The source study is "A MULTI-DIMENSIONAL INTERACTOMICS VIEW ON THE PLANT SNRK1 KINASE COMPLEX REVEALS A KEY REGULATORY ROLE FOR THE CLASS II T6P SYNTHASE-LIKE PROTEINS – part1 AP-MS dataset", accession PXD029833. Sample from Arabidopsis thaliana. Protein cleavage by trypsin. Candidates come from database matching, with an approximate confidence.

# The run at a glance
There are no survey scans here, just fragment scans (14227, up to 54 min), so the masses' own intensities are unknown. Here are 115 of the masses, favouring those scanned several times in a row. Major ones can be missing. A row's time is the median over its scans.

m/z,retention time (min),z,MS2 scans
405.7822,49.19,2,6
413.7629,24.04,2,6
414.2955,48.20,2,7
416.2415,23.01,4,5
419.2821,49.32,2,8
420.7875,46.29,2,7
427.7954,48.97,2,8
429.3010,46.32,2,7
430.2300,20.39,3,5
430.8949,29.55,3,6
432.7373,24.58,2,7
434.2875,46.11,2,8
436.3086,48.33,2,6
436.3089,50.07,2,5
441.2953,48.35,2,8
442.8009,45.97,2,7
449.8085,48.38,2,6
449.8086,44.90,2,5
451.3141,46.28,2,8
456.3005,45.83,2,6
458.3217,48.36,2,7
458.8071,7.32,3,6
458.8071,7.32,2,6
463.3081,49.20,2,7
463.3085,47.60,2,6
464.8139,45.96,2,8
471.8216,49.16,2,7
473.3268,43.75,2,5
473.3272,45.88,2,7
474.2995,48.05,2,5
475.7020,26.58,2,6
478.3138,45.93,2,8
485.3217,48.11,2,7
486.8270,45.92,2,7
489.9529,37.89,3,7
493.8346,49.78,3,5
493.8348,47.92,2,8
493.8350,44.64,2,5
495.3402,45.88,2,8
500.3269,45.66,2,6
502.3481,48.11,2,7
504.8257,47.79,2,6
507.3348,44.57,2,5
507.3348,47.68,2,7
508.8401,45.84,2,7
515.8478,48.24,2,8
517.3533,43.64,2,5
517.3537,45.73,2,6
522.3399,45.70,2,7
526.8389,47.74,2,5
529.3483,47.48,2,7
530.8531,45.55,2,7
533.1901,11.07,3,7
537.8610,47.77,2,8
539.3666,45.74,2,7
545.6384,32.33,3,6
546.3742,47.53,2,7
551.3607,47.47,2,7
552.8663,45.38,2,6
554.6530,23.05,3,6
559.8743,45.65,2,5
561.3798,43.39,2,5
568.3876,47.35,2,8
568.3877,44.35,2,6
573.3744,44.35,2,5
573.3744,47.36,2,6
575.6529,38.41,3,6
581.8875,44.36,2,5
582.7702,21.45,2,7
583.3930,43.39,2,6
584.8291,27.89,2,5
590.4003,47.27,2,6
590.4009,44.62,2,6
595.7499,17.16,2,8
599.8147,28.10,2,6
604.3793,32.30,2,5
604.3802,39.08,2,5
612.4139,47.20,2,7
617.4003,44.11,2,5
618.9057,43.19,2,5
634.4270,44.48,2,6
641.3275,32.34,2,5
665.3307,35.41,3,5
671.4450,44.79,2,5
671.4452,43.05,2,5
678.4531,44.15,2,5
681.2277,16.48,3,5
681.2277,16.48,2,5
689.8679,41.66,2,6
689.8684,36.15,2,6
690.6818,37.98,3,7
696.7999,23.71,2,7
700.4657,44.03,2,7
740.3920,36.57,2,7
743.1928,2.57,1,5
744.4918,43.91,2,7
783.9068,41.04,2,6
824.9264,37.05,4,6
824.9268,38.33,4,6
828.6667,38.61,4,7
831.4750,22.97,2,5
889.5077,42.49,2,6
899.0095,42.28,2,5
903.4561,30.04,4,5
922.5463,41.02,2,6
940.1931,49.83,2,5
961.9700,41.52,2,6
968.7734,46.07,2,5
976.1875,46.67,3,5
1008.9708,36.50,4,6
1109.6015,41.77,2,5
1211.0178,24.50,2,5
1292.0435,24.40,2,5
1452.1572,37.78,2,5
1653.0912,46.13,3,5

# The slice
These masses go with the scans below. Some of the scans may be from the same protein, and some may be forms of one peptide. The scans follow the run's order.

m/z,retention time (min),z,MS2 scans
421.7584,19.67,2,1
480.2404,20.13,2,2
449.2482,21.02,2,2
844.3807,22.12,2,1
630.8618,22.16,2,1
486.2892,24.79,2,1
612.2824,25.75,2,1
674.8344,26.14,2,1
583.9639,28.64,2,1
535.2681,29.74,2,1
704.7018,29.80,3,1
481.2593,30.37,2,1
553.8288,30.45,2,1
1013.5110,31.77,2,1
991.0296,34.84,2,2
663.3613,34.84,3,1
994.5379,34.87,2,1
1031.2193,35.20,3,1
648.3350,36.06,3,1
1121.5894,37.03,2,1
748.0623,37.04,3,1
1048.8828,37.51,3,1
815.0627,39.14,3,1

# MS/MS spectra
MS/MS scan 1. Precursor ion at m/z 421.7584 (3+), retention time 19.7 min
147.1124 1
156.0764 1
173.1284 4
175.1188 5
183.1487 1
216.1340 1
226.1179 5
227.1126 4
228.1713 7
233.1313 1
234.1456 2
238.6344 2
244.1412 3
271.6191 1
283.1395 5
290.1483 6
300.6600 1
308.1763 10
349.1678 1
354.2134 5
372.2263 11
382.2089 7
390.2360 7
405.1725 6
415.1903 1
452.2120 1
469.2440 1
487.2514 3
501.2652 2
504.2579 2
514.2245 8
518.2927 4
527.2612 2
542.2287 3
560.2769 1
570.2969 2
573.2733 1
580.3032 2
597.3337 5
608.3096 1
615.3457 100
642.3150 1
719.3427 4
Possible peptides: not identified

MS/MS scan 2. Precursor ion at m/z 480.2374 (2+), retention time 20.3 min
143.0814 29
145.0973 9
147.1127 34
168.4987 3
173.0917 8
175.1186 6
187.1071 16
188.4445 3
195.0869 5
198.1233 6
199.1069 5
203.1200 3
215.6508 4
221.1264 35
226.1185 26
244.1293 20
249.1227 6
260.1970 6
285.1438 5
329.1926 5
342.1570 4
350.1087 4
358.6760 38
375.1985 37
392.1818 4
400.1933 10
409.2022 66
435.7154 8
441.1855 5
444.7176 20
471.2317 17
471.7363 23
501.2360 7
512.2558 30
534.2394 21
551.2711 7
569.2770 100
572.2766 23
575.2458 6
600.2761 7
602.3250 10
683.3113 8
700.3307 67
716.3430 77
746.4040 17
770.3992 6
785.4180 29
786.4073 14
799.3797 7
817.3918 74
Possible peptides:
* AATFGHGGNK (prob. 99%)
Peak assignments: 147.11 is y1 +K | 375.20 is y4 +GGN | 512.26 is y5 +H | 569.28 is y6 +G | 285.14 is y6++ | 716.34 is y7 +F | 358.68 is y7++ | 817.39 is y8 +T | 409.20 is y8++ | 444.72 is y9++ +A | 143.08 is b2 +AA | 244.13 is b3 +T | 799.38 is y8-H2O | 400.19 is y8-H2O++ | 435.72 is y9-H2O++ | 226.12 is b3-H2O | 471.23 is parent-H2O++ | 145.10 is internal AT-CO | 173.09 is internal AT | 195.09 is internal GH | 221.13 is internal TF-CO | 249.12 is internal TF | 342.16 is internal FGH

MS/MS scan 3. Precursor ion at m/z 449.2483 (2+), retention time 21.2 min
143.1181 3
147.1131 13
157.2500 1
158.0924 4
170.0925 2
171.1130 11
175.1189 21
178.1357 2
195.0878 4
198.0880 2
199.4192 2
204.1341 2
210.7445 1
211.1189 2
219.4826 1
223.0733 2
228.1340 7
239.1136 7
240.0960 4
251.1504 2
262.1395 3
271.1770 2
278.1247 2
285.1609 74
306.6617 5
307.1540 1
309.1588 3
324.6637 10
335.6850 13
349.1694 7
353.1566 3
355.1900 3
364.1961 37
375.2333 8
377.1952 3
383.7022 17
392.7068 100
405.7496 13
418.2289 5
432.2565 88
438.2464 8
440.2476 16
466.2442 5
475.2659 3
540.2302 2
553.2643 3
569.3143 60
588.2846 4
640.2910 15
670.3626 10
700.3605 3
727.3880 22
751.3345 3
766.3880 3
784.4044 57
Possible peptides:
* LGGTHGSLR (prob. 99%)
Peak assignments: 175.12 is y1 +R | 375.23 is y3 +SL | 432.26 is y4 +G | 569.31 is y5 +H | 285.16 is y5++ | 670.36 is y6 +T | 335.69 is y6++ | 727.39 is y7 +G | 364.20 is y7++ | 784.40 is y8 +G | 392.71 is y8++ | 171.11 is b2 +LG | 228.13 is b3 +G | 466.24 is b5 +TH | 158.09 is y1-NH3 | 271.18 is y2-NH3 | 355.19 is y7-H2O++ | 766.39 is y8-H2O | 383.70 is y8-H2O++ | 143.12 is a2 | 438.25 is a5 | 440.25 is parent-H2O++ | 195.09 is internal HG | 211.12 is internal TH-CO | 239.11 is internal TH | 353.16 is internal GGTH

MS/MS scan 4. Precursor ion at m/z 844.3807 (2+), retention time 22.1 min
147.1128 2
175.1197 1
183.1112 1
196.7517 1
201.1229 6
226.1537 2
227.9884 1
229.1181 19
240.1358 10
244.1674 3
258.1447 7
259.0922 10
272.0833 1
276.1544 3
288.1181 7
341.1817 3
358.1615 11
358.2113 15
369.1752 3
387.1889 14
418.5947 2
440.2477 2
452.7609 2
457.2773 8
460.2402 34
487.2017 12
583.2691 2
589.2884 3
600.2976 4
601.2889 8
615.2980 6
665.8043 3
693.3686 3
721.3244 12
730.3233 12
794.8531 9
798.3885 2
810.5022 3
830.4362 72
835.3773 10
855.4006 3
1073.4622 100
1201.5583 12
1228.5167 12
Possible peptides:
* VEEEKPEEEEPSEK (prob. 99%)
Peak assignments: 147.11 is y1 +K | 276.15 is y2 +E | 460.24 is y4 +PS | 589.29 is y5 +E | 1073.46 is y9 | 1201.56 is y10 +K | 601.29 is y10++ | 665.80 is y11++ +E | 730.32 is y12++ +E | 794.85 is y13++ +E | 229.12 is b2 +VE | 358.16 is b3 +E | 487.20 is b4 +E | 615.30 is b5 +K | 1228.52 is b10 | 258.14 is y2-H2O | 721.32 is y12-H2O++ | 201.12 is a2 | 835.38 is parent-H2O++ | 226.15 is internal KP | 259.09 is internal EE | 369.18 is internal EEK-H2O | 387.19 is internal EEK

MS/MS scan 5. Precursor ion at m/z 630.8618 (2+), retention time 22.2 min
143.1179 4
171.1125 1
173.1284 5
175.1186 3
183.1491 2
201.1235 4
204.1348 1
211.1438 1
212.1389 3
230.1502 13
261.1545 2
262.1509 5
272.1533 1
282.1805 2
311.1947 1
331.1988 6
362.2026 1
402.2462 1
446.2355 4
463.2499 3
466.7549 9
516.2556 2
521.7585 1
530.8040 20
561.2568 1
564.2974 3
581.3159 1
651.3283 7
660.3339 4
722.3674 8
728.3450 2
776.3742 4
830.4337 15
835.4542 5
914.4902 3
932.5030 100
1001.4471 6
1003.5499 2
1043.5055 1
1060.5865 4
Possible peptides:
* VTKPLASTTTGGK (prob. 99%)
Peak assignments: 204.13 is y2 +GK | 261.15 is y3 +G | 362.20 is y4 +T | 463.25 is y5 +T | 564.30 is y6 +T | 651.33 is y7 +S | 722.37 is y8 +A | 835.45 is y9 +L | 932.50 is y10 +P | 466.75 is y10++ | 1060.59 is y11 +K | 530.80 is y11++ | 201.12 is b2 +VT | 914.49 is y10-H2O | 173.13 is a2 | 183.15 is internal PL-CO | 211.14 is internal PL | 212.14 is internal TK-H2O | 230.15 is internal TK | 282.18 is internal PLA

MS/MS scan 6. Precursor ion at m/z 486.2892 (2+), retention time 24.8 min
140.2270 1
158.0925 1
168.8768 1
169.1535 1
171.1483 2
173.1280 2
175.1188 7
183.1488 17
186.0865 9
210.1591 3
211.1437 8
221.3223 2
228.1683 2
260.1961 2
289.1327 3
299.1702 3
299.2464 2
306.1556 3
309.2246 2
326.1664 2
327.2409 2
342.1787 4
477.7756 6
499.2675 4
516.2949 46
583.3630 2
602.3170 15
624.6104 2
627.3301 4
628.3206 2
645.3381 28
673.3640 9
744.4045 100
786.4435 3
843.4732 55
Possible peptides:
* KVVEPIMR (prob. 99%)
Peak assignments: 175.12 is y1 +R | 306.16 is y2 +M | 516.29 is y4 +PI | 645.34 is y5 +E | 744.40 is y6 +V | 843.47 is y7 +V | 228.17 is b2 +KV | 327.24 is b3 +V | 158.09 is y1-NH3 | 289.13 is y2-NH3 | 499.27 is y4-NH3 | 627.33 is y5-H2O | 210.16 is b2-H2O | 211.14 is b2-NH3 | 309.22 is b3-H2O | 299.25 is a3 | 477.78 is parent-NH3++

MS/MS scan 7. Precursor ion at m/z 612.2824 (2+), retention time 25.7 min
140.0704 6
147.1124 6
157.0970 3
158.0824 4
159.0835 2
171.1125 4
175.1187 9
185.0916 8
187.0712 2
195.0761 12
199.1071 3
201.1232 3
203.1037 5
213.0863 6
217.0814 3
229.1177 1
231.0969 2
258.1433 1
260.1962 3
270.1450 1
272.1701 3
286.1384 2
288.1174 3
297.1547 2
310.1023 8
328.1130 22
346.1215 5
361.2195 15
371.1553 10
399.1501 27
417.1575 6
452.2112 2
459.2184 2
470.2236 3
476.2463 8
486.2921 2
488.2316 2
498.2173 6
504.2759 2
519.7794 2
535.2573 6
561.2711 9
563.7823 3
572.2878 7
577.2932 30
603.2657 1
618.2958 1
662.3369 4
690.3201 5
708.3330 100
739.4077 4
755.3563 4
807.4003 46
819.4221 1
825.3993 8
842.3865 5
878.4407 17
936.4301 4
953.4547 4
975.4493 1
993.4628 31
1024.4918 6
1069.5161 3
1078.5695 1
Possible peptides:
* ETDAVMTDSVR (prob. 99%)
Peak assignments: 175.12 is y1 +R | 361.22 is y3 +SV | 476.25 is y4 +D | 577.29 is y5 +T | 708.33 is y6 +M | 807.40 is y7 +V | 878.44 is y8 +A | 993.46 is y9 +D | 231.10 is b2 +ET | 346.12 is b3 +D | 417.16 is b4 +A | 459.22 is y4-NH3 | 690.32 is y6-H2O | 975.45 is y9-H2O | 488.23 is y9-H2O++ | 213.09 is b2-H2O | 328.11 is b3-H2O | 399.15 is b4-H2O | 498.22 is b5-H2O | 203.10 is a2 | 171.11 is internal AV | 187.07 is internal DA | 217.08 is internal TD | 286.14 is internal DAV | 288.12 is internal TDA

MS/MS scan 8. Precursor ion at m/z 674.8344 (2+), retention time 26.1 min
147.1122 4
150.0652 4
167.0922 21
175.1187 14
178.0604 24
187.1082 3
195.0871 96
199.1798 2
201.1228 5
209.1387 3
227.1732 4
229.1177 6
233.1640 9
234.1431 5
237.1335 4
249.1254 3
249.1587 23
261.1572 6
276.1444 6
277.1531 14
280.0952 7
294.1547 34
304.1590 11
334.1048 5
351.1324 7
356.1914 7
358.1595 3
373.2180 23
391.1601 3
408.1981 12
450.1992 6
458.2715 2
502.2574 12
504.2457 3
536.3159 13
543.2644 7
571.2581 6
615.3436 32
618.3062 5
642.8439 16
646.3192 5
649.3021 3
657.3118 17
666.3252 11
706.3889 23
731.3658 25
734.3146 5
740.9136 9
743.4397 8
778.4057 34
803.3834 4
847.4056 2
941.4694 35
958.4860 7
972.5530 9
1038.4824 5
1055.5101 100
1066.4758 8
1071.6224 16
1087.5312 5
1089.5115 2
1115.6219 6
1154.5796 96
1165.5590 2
Possible peptides:
* GHVNYYIEPTR (prob. 99%)
Peak assignments: 175.12 is y1 +R | 373.22 is y3 +PT | 502.26 is y4 +E | 615.34 is y5 +I | 778.41 is y6 +Y | 941.47 is y7 +Y | 1055.51 is y8 +N | 1154.58 is y9 +V | 646.32 is y10++ +H | 195.09 is b2 +GH | 294.15 is b3 +V | 408.20 is b4 +N | 571.26 is b5 +Y | 847.41 is b7 +YI | 356.19 is y3-NH3 | 1038.48 is y8-NH3 | 276.14 is b3-H2O | 167.09 is a2 | 543.26 is a5 | 666.33 is parent-NH3++ | 209.14 is internal HV-CO | 237.13 is internal HV | 249.16 is internal YI-CO | 277.15 is internal YI

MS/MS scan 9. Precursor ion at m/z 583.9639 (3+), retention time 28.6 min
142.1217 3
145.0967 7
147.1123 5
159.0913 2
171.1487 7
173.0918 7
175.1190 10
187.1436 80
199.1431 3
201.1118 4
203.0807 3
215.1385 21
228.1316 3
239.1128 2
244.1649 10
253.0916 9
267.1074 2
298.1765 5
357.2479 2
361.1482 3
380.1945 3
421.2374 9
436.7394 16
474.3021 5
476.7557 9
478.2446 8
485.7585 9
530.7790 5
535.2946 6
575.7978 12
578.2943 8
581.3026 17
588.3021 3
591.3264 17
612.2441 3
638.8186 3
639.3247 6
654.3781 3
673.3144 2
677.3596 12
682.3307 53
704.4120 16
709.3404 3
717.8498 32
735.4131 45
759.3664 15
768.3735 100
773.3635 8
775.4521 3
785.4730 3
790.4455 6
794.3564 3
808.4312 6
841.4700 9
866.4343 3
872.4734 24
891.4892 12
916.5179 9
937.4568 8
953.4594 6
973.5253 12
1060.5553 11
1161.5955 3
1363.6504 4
Possible peptides:
* TLTASDTSTHGGFSVLR (prob. 99%)
Peak assignments: 175.12 is y1 +R | 474.30 is y4 +SVL | 735.41 is y7 +GGF | 872.47 is y8 +H | 436.74 is y8++ | 973.53 is y9 +T | 1060.56 is y10 +S | 530.78 is y10++ | 1161.60 is y11 +T | 581.30 is y11++ | 638.82 is y12++ +D | 1363.65 is y13 +S | 682.33 is y13++ | 717.85 is y14++ +A | 768.37 is y15++ +T | 215.14 is b2 +TL | 709.34 is y14-NH3++ | 298.18 is b3-H2O | 187.14 is a2 | 145.10 is internal TA-CO | 173.09 is internal TA | 239.11 is internal TH
Probable co-eluting peptide: VVEHLIATMR (2+, m/z 584.83): 199.14 is b2 | 478.24 is y4 | 591.33 is y5 | 704.41 is y6 | 841.47 is y7

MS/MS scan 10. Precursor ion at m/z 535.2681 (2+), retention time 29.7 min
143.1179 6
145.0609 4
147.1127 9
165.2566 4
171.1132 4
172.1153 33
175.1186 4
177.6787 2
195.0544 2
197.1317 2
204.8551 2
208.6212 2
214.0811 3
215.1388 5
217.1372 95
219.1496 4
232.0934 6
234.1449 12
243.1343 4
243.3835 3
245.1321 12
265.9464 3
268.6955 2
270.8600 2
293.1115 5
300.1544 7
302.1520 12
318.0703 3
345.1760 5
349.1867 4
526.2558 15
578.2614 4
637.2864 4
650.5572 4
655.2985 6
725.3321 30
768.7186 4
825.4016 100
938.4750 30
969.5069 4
Possible peptides:
* MLGLEYESK (prob. 90%)
Peak assignments: 147.11 is y1 +K | 234.14 is y2 +S | 526.26 is y4 +YE | 655.30 is y5 +E | 825.40 is y7 +GL | 938.48 is y8 +L | 245.13 is b2 +ML | 302.15 is b3 +G | 345.18 is y3-H2O | 637.29 is y5-H2O | 217.14 is a2 | 143.12 is internal LG-CO | 171.11 is internal LG | 215.14 is internal LE-CO | 243.13 is internal LE | 293.11 is internal EY | 300.15 is internal GLE

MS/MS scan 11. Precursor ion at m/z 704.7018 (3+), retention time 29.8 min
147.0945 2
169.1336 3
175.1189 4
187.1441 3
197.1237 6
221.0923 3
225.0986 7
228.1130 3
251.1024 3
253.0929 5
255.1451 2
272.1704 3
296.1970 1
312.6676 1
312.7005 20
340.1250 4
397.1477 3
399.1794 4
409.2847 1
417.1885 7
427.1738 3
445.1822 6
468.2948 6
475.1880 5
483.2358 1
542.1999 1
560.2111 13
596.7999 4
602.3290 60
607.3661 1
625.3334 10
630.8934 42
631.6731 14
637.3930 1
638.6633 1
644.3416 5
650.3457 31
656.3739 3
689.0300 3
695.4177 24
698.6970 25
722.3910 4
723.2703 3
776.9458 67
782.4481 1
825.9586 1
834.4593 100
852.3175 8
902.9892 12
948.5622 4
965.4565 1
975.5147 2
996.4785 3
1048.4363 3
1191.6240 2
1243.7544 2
Possible peptides:
* YGSHDYEPVVLIDRPVPR (prob. 99%)
Peak assignments: 175.12 is y1 +R | 272.17 is y2 +P | 468.29 is y4 +PV | 312.70 is y5++ +R | 630.89 is y11++ | 695.42 is y12++ +E | 776.95 is y13++ +Y | 834.46 is y14++ +D | 902.99 is y15++ +H | 602.33 is y15+++ | 650.35 is y17+++ +GS | 221.09 is b2 +YG | 445.18 is b4 +SH | 560.21 is b5 +D | 723.27 is b6 +Y | 852.32 is b7 +E | 475.19 is b8++ +P | 1048.44 is b9 +V | 255.15 is y2-NH3 | 607.37 is y5-NH3 | 722.39 is y6-NH3 | 948.56 is y8-NH3 | 1243.75 is y11-NH3 | 427.17 is b4-H2O | 542.20 is b5-H2O | 417.19 is a4 | 698.70 is parent-H2O+++ | 225.10 is internal SH | 253.09 is internal HD | 296.20 is internal PVV | 340.13 is internal SHD | 397.15 is internal GSHD | 637.39 is internal PVVLID

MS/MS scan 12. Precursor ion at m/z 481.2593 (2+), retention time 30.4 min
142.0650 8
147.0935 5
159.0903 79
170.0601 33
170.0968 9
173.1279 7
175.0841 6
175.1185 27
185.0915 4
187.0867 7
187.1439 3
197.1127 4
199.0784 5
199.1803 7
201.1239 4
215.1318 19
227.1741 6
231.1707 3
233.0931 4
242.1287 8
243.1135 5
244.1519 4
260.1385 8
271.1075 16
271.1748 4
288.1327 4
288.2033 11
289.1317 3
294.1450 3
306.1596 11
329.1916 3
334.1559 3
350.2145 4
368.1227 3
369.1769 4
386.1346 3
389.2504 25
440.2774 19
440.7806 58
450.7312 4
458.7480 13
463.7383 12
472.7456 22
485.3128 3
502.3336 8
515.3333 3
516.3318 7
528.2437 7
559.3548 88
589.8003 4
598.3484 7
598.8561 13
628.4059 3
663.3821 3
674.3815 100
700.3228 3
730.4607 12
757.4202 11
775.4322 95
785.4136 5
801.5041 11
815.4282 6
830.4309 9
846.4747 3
Possible peptides:
* WTDGLTLR (prob. 99%)
Peak assignments: 175.12 is y1 +R | 288.20 is y2 +L | 389.25 is y3 +T | 502.33 is y4 +L | 559.35 is y5 +G | 674.38 is y6 +D | 775.43 is y7 +T | 288.13 is b2 +WT | 271.17 is y2-NH3 | 757.42 is y7-H2O | 260.14 is a2 | 472.75 is parent-NH3++ | 159.09 is imm. W

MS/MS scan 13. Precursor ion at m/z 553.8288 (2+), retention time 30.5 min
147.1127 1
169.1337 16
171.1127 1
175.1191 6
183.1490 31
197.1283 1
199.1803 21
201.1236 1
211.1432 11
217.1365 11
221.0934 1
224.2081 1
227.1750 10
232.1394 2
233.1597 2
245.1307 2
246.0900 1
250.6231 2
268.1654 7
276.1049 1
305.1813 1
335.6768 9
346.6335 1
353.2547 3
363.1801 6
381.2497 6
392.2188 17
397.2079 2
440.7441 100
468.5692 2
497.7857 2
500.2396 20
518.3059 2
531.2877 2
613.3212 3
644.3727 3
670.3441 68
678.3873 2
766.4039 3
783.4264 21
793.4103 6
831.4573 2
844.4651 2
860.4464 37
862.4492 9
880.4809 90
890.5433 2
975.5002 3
Possible peptides:
* ILPIGIHMGR (prob. 99%)
Peak assignments: 175.12 is y1 +R | 232.14 is y2 +G | 363.18 is y3 +M | 500.24 is y4 +H | 613.32 is y5 +I | 670.34 is y6 +G | 335.68 is y6++ | 783.43 is y7 +I | 392.22 is y7++ | 880.48 is y8 +P | 440.74 is y8++ | 227.18 is b2 +IL | 766.40 is y7-NH3 | 199.18 is a2 | 171.11 is internal IG | 183.15 is internal LP-CO | 211.14 is internal LP | 268.17 is internal PIG | 381.25 is internal LPIG | 518.31 is internal PIGIH

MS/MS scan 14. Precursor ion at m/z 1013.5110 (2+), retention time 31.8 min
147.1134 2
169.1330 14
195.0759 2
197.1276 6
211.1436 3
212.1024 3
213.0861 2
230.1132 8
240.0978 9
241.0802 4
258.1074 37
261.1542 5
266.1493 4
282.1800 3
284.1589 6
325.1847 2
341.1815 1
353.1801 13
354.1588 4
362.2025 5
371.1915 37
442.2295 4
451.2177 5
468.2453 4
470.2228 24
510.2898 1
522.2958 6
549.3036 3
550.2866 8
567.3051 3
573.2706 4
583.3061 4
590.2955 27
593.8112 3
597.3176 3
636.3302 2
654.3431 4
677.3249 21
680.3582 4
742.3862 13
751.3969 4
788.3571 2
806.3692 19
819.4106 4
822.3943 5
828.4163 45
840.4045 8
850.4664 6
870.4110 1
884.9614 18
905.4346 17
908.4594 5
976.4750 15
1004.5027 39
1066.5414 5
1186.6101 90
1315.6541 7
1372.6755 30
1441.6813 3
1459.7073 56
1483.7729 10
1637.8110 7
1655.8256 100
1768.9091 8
Possible peptides:
* QELPVSGEPLAVESPMTNK (prob. 99%)
Peak assignments: 147.11 is y1 +K | 261.15 is y2 +N | 362.20 is y3 +T | 590.30 is y5 +PM | 677.32 is y6 +S | 806.37 is y7 +E | 905.43 is y8 +V | 976.48 is y9 +A | 1186.61 is y11 +PL | 593.81 is y11++ | 1315.65 is y12 +E | 1372.68 is y13 +G | 1459.71 is y14 +S | 1655.83 is y16 +PV | 828.42 is y16++ | 1768.91 is y17 +L | 884.96 is y17++ | 258.11 is b2 +QE | 371.19 is b3 +L | 468.25 is b4 +P | 654.34 is b6 +VS | 840.40 is b8 +GE | 573.27 is y5-NH3 | 788.36 is y7-H2O | 1637.81 is y16-H2O | 819.41 is y16-H2O++ | 240.10 is b2-H2O | 241.08 is b2-NH3 | 353.18 is b3-H2O | 451.22 is b4-NH3 | 549.30 is b5-H2O | 550.29 is b5-NH3 | 636.33 is b6-H2O | 822.39 is b8-H2O | 230.11 is a2 | 1004.50 is parent-H2O++ | 169.13 is internal PV-CO | 197.13 is internal PV | 211.14 is internal LP | 266.15 is internal PVS-H2O | 282.18 is internal PLA | 284.16 is internal PVS | 341.18 is internal PVSG | 470.22 is internal PVSGE | 510.29 is internal PLAVE

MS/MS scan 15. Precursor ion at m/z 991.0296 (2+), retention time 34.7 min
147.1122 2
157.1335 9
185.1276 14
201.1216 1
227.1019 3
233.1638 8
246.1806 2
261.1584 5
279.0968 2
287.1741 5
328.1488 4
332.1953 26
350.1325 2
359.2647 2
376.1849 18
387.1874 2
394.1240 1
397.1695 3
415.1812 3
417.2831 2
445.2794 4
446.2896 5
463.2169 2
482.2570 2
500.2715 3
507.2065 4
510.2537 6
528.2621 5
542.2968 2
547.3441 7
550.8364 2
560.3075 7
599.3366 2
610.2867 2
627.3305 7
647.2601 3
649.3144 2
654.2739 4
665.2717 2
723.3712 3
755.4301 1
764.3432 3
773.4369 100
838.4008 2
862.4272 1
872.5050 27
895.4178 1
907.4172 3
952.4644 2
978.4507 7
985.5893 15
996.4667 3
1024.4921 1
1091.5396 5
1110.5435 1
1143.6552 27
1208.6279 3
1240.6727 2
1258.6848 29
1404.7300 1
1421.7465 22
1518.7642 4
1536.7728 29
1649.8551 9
Possible peptides:
* AIFLDYDGTLVPETSIVK (prob. 99%)
Peak assignments: 147.11 is y1 +K | 246.18 is y2 +V | 359.26 is y3 +I | 547.34 is y5 +TS | 773.44 is y7 +PE | 872.51 is y8 +V | 985.59 is y9 +L | 1143.66 is y11 +GT | 1258.68 is y12 +D | 1421.75 is y13 +Y | 1536.77 is y14 +D | 1649.86 is y15 +L | 185.13 is b2 +AI | 332.20 is b3 +F | 445.28 is b4 +L | 560.31 is b5 +D | 723.37 is b6 +Y | 838.40 is b7 +D | 895.42 is b8 +G | 996.47 is b9 +T | 755.43 is y7-H2O | 1240.67 is y12-H2O | 1404.73 is y13-NH3 | 1518.76 is y14-H2O | 542.30 is b5-H2O | 978.45 is b9-H2O | 1091.54 is b10-H2O | 157.13 is a2 | 417.28 is a4 | 201.12 is internal SI | 227.10 is internal PE | 233.16 is internal IF-CO | 261.16 is internal IF | 279.10 is internal DY | 328.15 is internal PET | 376.18 is internal FLD | 387.19 is internal DGTL | 394.12 is internal DYD | 415.18 is internal PETS | 507.21 is internal LDYD | 528.26 is internal PETSI | 627.33 is internal PETSIV

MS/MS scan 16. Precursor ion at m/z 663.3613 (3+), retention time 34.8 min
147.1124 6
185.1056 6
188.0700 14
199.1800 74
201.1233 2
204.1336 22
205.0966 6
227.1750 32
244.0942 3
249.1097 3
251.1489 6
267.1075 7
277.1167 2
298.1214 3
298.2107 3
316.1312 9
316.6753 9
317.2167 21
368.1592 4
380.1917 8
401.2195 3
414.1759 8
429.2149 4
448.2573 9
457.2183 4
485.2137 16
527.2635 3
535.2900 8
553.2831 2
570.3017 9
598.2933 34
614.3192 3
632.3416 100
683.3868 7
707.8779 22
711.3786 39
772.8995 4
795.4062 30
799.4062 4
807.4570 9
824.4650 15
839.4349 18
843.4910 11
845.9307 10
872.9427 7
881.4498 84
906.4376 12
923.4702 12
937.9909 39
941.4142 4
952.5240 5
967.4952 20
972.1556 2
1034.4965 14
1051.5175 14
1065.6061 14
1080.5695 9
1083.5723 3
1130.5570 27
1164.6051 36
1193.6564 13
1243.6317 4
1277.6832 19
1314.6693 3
Possible peptides:
* ILAFEHLLQQYPSMLGK (prob. 99%)
Peak assignments: 147.11 is y1 +K | 204.13 is y2 +G | 317.22 is y3 +L | 448.26 is y4 +M | 535.29 is y5 +S | 632.34 is y6 +P | 316.68 is y6++ | 795.41 is y7 +Y | 923.47 is y8 +Q | 1051.52 is y9 +Q | 1164.61 is y10 +L | 1277.68 is y11 +L | 707.88 is y12++ +H | 845.93 is y14++ +FE | 881.45 is y15++ +A | 937.99 is y16++ +L | 227.18 is b2 +IL | 298.21 is b3 +A | 711.38 is b6 +FEH | 824.47 is b7 +L | 1065.61 is b9 +LQ | 1193.66 is b10 +Q | 906.44 is y8-NH3 | 1034.50 is y9-NH3 | 872.94 is y15-NH3++ | 199.18 is a2 | 683.39 is a6 | 251.15 is internal HL | 267.11 is internal EH | 277.12 is internal FE | 298.12 is internal PSM-H2O | 316.13 is internal PSM | 380.19 is internal EHL | 414.18 is internal FEH | 429.21 is internal PSML | 485.21 is internal AFEH | 527.26 is internal FEHL

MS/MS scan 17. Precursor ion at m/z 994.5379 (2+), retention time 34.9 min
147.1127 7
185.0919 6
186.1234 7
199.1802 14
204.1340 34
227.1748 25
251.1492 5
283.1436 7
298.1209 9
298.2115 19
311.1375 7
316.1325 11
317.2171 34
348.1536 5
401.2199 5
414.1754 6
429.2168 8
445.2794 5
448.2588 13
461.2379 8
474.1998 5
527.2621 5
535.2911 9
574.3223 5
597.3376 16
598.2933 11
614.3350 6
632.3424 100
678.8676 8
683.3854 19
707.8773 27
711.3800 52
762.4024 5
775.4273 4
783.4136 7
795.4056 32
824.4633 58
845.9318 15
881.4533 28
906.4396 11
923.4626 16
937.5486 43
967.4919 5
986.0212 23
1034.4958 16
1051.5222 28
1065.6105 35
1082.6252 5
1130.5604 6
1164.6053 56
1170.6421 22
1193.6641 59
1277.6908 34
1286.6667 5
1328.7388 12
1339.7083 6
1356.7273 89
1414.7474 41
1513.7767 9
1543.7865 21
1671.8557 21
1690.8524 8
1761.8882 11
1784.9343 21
The same neutral mass as scan 16, at another charge and at about the same time. Shared peaks include that scan's y7, y8, y9, y10, y11, y12++, y14++ and y15++.
Possible peptides:
* ILAFEHLLQQYPSMLGK (prob. 99%)
Peak assignments: 147.11 is y1 +K | 204.13 is y2 +G | 317.22 is y3 +L | 448.26 is y4 +M | 535.29 is y5 +S | 632.34 is y6 +P | 795.41 is y7 +Y | 923.46 is y8 +Q | 1051.52 is y9 +Q | 1164.61 is y10 +L | 1277.69 is y11 +L | 1414.75 is y12 +H | 707.88 is y12++ | 1543.79 is y13 +E | 1690.85 is y14 +F | 845.93 is y14++ | 1761.89 is y15 +A | 881.45 is y15++ | 227.17 is b2 +IL | 298.21 is b3 +A | 445.28 is b4 +F | 574.32 is b5 +E | 711.38 is b6 +H | 824.46 is b7 +L | 937.55 is b8 +L | 1065.61 is b9 +Q | 1193.66 is b10 +Q | 597.34 is b10++ | 1356.73 is b11 +Y | 678.87 is b11++ | 1671.86 is b14 +PSM | 1784.93 is b15 +L | 186.12 is y2-H2O | 614.34 is y6-H2O | 906.44 is y8-NH3 | 1034.50 is y9-NH3 | 1339.71 is b11-NH3 | 762.40 is b13-NH3++ | 199.18 is a2 | 683.39 is a6 | 1328.74 is a11 | 986.02 is parent-NH3++ | 185.09 is internal PS | 251.15 is internal HL | 298.12 is internal PSM-H2O | 316.13 is internal PSM | 348.15 is internal AFE | 414.18 is internal FEH | 429.22 is internal PSML | 461.24 is internal LAFE | 527.26 is internal FEHL

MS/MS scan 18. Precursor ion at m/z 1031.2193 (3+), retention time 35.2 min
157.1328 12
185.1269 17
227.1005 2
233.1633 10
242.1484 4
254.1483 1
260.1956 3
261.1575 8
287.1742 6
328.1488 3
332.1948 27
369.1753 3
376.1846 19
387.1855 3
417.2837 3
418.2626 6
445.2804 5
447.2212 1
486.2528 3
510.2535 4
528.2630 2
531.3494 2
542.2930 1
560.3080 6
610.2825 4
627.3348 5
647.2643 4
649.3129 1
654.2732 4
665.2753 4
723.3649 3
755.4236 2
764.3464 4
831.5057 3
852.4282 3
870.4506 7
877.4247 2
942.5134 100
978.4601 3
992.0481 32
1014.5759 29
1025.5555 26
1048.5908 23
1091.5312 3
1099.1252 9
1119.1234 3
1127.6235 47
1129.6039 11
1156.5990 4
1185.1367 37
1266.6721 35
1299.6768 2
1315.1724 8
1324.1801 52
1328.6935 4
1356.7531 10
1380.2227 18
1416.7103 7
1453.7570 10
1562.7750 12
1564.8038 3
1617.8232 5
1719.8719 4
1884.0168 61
Against scan 15, the neutral mass is about 1110.59 Da heavier. The peaks in common include scan 15's b2, b3, b4, b5 and b6. Shifted by that mass: scan 15's y2 to 1356.75 (y13 here), y7 to 1884.02 (y18 here).
Possible peptides:
* AIFLDYDGTLVPETSIVKDPSAEVISALK (prob. 99%)
Peak assignments: 260.20 is y2 +LK | 418.26 is y4 +SA | 531.35 is y5 +I | 1014.58 is y10 | 1129.60 is y11 +D | 1356.75 is y13 +VK | 1884.02 is y18 | 942.51 is y18++ | 992.05 is y19++ +V | 1048.59 is y20++ +L | 1099.13 is y21++ +T | 1127.62 is y22++ +G | 1185.14 is y23++ +D | 1266.67 is y24++ +Y | 1324.18 is y25++ +D | 185.13 is b2 +AI | 332.19 is b3 +F | 445.28 is b4 +L | 560.31 is b5 +D | 723.36 is b6 +Y | 1416.71 is b27++ | 1119.12 is y22-NH3++ | 1315.17 is y25-H2O++ | 542.29 is b5-H2O | 978.46 is b9-H2O | 1091.53 is b10-H2O | 1328.69 is b25-H2O++ | 157.13 is a2 | 417.28 is a4 | 227.10 is internal PE | 233.16 is internal IF-CO | 261.16 is internal IF | 328.15 is internal PET | 376.18 is internal FLD | 387.19 is internal DGTL | 528.26 is internal PETSI | 627.33 is internal PETSIV

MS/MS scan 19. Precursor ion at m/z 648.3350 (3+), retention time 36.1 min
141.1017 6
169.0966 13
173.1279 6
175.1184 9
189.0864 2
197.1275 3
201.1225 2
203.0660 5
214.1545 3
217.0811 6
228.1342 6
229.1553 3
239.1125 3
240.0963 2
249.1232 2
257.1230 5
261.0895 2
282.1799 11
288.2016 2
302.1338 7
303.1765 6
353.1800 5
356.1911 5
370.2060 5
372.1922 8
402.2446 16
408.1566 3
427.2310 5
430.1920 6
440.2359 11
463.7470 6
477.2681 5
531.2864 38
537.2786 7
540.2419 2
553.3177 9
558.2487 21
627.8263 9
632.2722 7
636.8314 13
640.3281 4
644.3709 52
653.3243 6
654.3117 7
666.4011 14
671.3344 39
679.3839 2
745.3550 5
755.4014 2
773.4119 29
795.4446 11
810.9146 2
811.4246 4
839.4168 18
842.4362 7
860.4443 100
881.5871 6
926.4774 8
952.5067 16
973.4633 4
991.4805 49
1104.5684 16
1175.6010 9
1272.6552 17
Possible peptides:
* SDVQQIPALMSELENLR (prob. 99%)
Peak assignments: 175.12 is y1 +R | 288.20 is y2 +L | 402.24 is y3 +N | 531.29 is y4 +E | 644.37 is y5 +L | 773.41 is y6 +E | 860.44 is y7 +S | 991.48 is y8 +M | 1104.57 is y9 +L | 1175.60 is y10 +A | 1272.66 is y11 +P | 636.83 is y11++ | 203.07 is b2 +SD | 302.13 is b3 +V | 430.19 is b4 +Q | 558.25 is b5 +Q | 671.33 is b6 +I | 839.42 is b8 +PA | 952.51 is b9 +L | 755.40 is y6-H2O | 842.44 is y7-H2O | 627.83 is y11-H2O++ | 540.24 is b5-H2O | 653.32 is b6-H2O | 654.31 is b6-NH3 | 811.42 is a8 | 141.10 is internal PA-CO | 169.10 is internal PA | 189.09 is internal SE-CO | 217.08 is internal SE | 228.13 is internal VQ | 257.12 is internal QQ | 282.18 is internal IPA | 356.19 is internal VQQ | 370.21 is internal QQI

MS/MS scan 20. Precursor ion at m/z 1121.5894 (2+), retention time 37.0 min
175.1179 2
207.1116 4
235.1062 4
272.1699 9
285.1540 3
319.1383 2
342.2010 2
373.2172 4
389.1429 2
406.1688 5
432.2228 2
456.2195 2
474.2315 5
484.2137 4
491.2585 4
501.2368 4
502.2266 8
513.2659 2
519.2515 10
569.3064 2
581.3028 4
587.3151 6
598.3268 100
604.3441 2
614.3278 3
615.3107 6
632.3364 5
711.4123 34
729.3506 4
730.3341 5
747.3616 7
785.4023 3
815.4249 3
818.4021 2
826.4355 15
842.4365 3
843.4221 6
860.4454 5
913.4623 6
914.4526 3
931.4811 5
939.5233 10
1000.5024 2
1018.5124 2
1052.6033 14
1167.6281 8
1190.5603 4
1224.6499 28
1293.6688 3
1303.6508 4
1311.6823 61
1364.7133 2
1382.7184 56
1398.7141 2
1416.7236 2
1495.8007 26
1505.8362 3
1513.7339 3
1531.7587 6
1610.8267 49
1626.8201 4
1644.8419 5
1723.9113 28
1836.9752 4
Possible peptides:
* SFGNLLDLASGDLLDIPQTPR (prob. 99%)
Peak assignments: 175.12 is y1 +R | 272.17 is y2 +P | 373.22 is y3 +T | 598.33 is y5 +PQ | 711.41 is y6 +I | 826.44 is y7 +D | 939.52 is y8 +L | 1052.60 is y9 +L | 1167.63 is y10 +D | 1224.65 is y11 +G | 1311.68 is y12 +S | 1382.72 is y13 +A | 1495.80 is y14 +L | 1610.83 is y15 +D | 1723.91 is y16 +L | 235.11 is b2 +SF | 406.17 is b4 +GN | 519.25 is b5 +L | 632.34 is b6 +L | 747.36 is b7 +D | 860.45 is b8 +L | 931.48 is b9 +A | 1018.51 is b10 +S | 1190.56 is b12 +GD | 1303.65 is b13 +L | 1416.72 is b14 +L | 1531.76 is b15 +D | 1644.84 is b16 +I | 581.30 is y5-NH3 | 1293.67 is y12-H2O | 1364.71 is y13-H2O | 389.14 is b4-NH3 | 502.23 is b5-NH3 | 614.33 is b6-H2O | 615.31 is b6-NH3 | 729.35 is b7-H2O | 730.33 is b7-NH3 | 842.44 is b8-H2O | 843.42 is b8-NH3 | 914.45 is b9-NH3 | 1000.50 is b10-H2O | 1398.71 is b14-H2O | 1513.73 is b15-H2O | 1626.82 is b16-H2O | 207.11 is a2 | 491.26 is a5 | 604.34 is a6 | 285.15 is internal GNL | 319.14 is internal FGN | 342.20 is internal LLD | 432.22 is internal FGNL

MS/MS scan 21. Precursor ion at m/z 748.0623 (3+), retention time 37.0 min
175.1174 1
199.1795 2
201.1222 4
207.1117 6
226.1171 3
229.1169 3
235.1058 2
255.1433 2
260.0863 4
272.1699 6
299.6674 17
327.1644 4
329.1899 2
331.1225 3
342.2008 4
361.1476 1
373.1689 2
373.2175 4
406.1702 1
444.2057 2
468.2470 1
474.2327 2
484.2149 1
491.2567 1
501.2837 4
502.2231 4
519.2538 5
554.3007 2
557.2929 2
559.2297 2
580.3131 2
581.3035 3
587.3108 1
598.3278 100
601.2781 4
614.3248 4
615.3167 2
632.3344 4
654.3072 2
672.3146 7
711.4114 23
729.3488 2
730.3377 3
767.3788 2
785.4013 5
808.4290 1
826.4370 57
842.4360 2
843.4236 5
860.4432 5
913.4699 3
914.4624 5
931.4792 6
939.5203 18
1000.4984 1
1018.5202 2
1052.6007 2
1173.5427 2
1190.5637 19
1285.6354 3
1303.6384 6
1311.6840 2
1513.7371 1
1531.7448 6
The same neutral mass as scan 20, in a different charge state and at about the same time. Shared peaks include scan 20's y2, y3, y5, y6, y7, y8, y9 and y12.
Possible peptides:
* SFGNLLDLASGDLLDIPQTPR (prob. 99%)
Peak assignments: 175.12 is y1 +R | 272.17 is y2 +P | 373.22 is y3 +T | 598.33 is y5 +PQ | 299.67 is y5++ | 711.41 is y6 +I | 826.44 is y7 +D | 939.52 is y8 +L | 1052.60 is y9 +L | 1311.68 is y12 +SGD | 235.11 is b2 +SF | 406.17 is b4 +GN | 519.25 is b5 +L | 632.33 is b6 +L | 860.44 is b8 +DL | 931.48 is b9 +A | 1018.52 is b10 +S | 1190.56 is b12 +GD | 1303.64 is b13 +L | 1531.74 is b15 +LD | 255.14 is y2-NH3 | 580.31 is y5-H2O | 581.30 is y5-NH3 | 808.43 is y7-H2O | 502.22 is b5-NH3 | 614.32 is b6-H2O | 615.32 is b6-NH3 | 729.35 is b7-H2O | 730.34 is b7-NH3 | 842.44 is b8-H2O | 843.42 is b8-NH3 | 913.47 is b9-H2O | 914.46 is b9-NH3 | 1000.50 is b10-H2O | 1173.54 is b12-NH3 | 1285.64 is b13-H2O | 1513.74 is b15-H2O | 207.11 is a2 | 491.26 is a5 | 201.12 is internal LD-CO | 226.12 is internal PQ | 229.12 is internal LD | 260.09 is internal SGD | 327.16 is internal PQT | 331.12 is internal ASGD | 342.20 is internal LLD | 373.17 is internal SGDL

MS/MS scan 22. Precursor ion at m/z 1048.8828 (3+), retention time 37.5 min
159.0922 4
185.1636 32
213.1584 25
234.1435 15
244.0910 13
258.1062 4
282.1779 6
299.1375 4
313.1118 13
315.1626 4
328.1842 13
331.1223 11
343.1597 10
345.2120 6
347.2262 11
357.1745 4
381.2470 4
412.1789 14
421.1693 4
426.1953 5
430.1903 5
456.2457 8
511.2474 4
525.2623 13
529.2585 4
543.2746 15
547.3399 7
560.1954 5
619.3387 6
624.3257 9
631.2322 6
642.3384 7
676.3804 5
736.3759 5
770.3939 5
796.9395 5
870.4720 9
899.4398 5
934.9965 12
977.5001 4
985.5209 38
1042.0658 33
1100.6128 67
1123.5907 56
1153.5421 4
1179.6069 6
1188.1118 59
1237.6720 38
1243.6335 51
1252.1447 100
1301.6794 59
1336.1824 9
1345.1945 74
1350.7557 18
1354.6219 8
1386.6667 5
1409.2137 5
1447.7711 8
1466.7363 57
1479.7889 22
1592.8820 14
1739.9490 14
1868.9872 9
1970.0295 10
Possible peptides:
* IVDQSVQEYLTEFLELHPDVLESIISK (prob. 99%)
Peak assignments: 234.14 is y2 +SK | 347.23 is y3 +I | 547.34 is y5 +SI | 676.38 is y6 +E | 1100.61 is y10 | 1237.67 is y11 +H | 619.34 is y11++ | 1350.76 is y12 +L | 1479.79 is y13 +E | 1592.88 is y14 +L | 796.94 is y14++ | 1739.95 is y15 +F | 870.47 is y15++ | 1868.99 is y16 +E | 935.00 is y16++ | 1970.03 is y17 +T | 985.52 is y17++ | 1042.07 is y18++ +L | 1123.59 is y19++ +Y | 1188.11 is y20++ +E | 1252.14 is y21++ +Q | 1301.68 is y22++ +V | 1345.19 is y23++ +S | 1409.21 is y24++ +Q | 1466.74 is y25++ +D | 213.16 is b2 +IV | 328.18 is b3 +D | 456.25 is b4 +Q | 543.27 is b5 +S | 642.34 is b6 +V | 770.39 is b7 +Q | 899.44 is b8 +E | 1179.61 is y20-NH3++ | 1243.63 is y21-NH3++ | 1336.18 is y23-H2O++ | 525.26 is b5-H2O | 624.33 is b6-H2O | 185.16 is a2 | 244.09 is internal DQ | 258.11 is internal QE | 313.11 is internal DQS-H2O | 315.16 is internal QSV | 331.12 is internal DQS | 343.16 is internal VDQ | 357.17 is internal VQE | 421.17 is internal QEY | 430.19 is internal VDQS

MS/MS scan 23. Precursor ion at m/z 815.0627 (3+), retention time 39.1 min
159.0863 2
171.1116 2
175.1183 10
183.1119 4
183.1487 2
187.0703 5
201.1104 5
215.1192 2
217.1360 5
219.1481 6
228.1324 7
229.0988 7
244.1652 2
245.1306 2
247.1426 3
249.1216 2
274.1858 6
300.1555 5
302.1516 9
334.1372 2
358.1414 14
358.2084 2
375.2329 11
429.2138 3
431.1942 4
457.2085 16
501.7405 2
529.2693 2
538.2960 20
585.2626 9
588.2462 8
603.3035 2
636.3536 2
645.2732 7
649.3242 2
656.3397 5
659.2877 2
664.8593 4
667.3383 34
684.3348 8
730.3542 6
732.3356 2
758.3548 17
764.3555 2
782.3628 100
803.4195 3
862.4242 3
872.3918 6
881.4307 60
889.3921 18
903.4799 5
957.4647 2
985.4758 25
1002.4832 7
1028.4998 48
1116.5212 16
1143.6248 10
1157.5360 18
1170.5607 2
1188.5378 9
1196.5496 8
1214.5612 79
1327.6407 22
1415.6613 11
Possible peptides:
* AGVPMEVMGLMLGEFVDEYTVR (prob. 99%)
Peak assignments: 175.12 is y1 +R | 274.19 is y2 +V | 375.23 is y3 +T | 538.30 is y4 +Y | 667.34 is y5 +E | 782.36 is y6 +D | 881.43 is y7 +V | 1028.50 is y8 +F | 1157.54 is y9 +E | 1214.56 is y10 +G | 1327.64 is y11 +L | 228.13 is b3 +AGV | 585.26 is b6 +PME | 684.33 is b7 +V | 872.39 is b9 +MG | 985.48 is b10 +L | 1116.52 is b11 +M | 1415.66 is b14 +LGE | 358.21 is y3-NH3 | 649.32 is y5-H2O | 764.36 is y6-H2O | 1196.55 is y10-H2O | 656.34 is a7 | 171.11 is internal GL | 187.07 is internal GE | 217.14 is internal LM-CO | 219.15 is internal FV-CO | 229.10 is internal PM | 245.13 is internal LM | 247.14 is internal FV | 300.16 is internal LGE | 302.15 is internal MGL | 334.14 is internal GEF | 358.14 is internal PME | 431.19 is internal MLGE | 457.21 is internal VPME | 588.25 is internal PMEVM | 645.27 is internal PMEVMG

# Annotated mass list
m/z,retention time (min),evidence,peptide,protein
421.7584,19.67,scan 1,not assigned,-
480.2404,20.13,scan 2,AATFGHGGNK,ARF1
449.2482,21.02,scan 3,LGGTHGSLR,FLXL2
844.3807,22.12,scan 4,VEEEKPEEEEPSEK,NOP5-2
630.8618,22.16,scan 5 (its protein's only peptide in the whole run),VTKPLASTTTGGK,hypothetical protein (A0A7G2DTN6) (rests on one peptide)
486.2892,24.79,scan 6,KVVEPIMR,TPS10
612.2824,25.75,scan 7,ETDAVMTDSVR,DGAT3
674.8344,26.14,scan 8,GHVNYYIEPTR,DGAT3
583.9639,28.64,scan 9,TLTASDTSTHGGFSVLR,ARF1 (or a close relative)
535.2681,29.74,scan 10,MLGLEYESK,TPS10
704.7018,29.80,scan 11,YGSHDYEPVVLIDRPVPR,TPS10
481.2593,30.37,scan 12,WTDGLTLR,RPN11
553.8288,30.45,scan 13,ILPIGIHMGR,TPS10
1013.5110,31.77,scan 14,QELPVSGEPLAVESPMTNK,RH5
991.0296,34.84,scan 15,AIFLDYDGTLVPETSIVK,TPS10
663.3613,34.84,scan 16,ILAFEHLLQQYPSMLGK,TPS10
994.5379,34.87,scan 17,ILAFEHLLQQYPSMLGK,TPS10
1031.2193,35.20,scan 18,AIFLDYDGTLVPETSIVKDPSAEVISALK,TPS10
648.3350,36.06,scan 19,SDVQQIPALMSELENLR,FLXL2
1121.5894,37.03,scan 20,SFGNLLDLASGDLLDIPQTPR,TPS10
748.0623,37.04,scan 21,SFGNLLDLASGDLLDIPQTPR,TPS10
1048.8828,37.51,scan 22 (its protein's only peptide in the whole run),IVDQSVQEYLTEFLELHPDVLESIISK,DNA gyrase subunit B (A0A654FY50) (rests on one peptide)
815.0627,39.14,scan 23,AGVPMEVMGLMLGEFVDEYTVR,RPN11

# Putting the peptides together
- Scans 2 and 9: 2 peptides of Auxin response factor 1 (ARF1, Q8L7G0). These scans cover residues 127-143 and 415-424 of its 665 residues. 1 of the peptides could also come from a close relative.
- Scans 3 and 19: 2 peptides of Protein FLX-like 2 (FLXL2, Q84TD8). These scans cover residues 79-87 and 172-188 of its 359 residues.
- Scans 6, 10, 11, 13, 15, 16, 17, 18, 20 and 21: 8 peptides of Probable alpha,alpha-trehalose-phosphate synthase [UDP-forming] 10 (TPS10, O80738). These scans cover residues 5-25, 276-284, 301-310, 353-369, 404-421, 593-621 and 683-690 of its 861 residues.
- Scans 7 and 8: 2 peptides of Diacylglycerol O-acyltransferase 3 (DGAT3, Q9C5W0). These scans cover residues 55-65 and 313-323 of its 360 residues.
- Scans 12 and 23: 2 peptides of 26S proteasome non-ATPase regulatory subunit 14 homolog (RPN11, Q9LT08). These scans cover residues 46-67 and 224-231 of its 308 residues.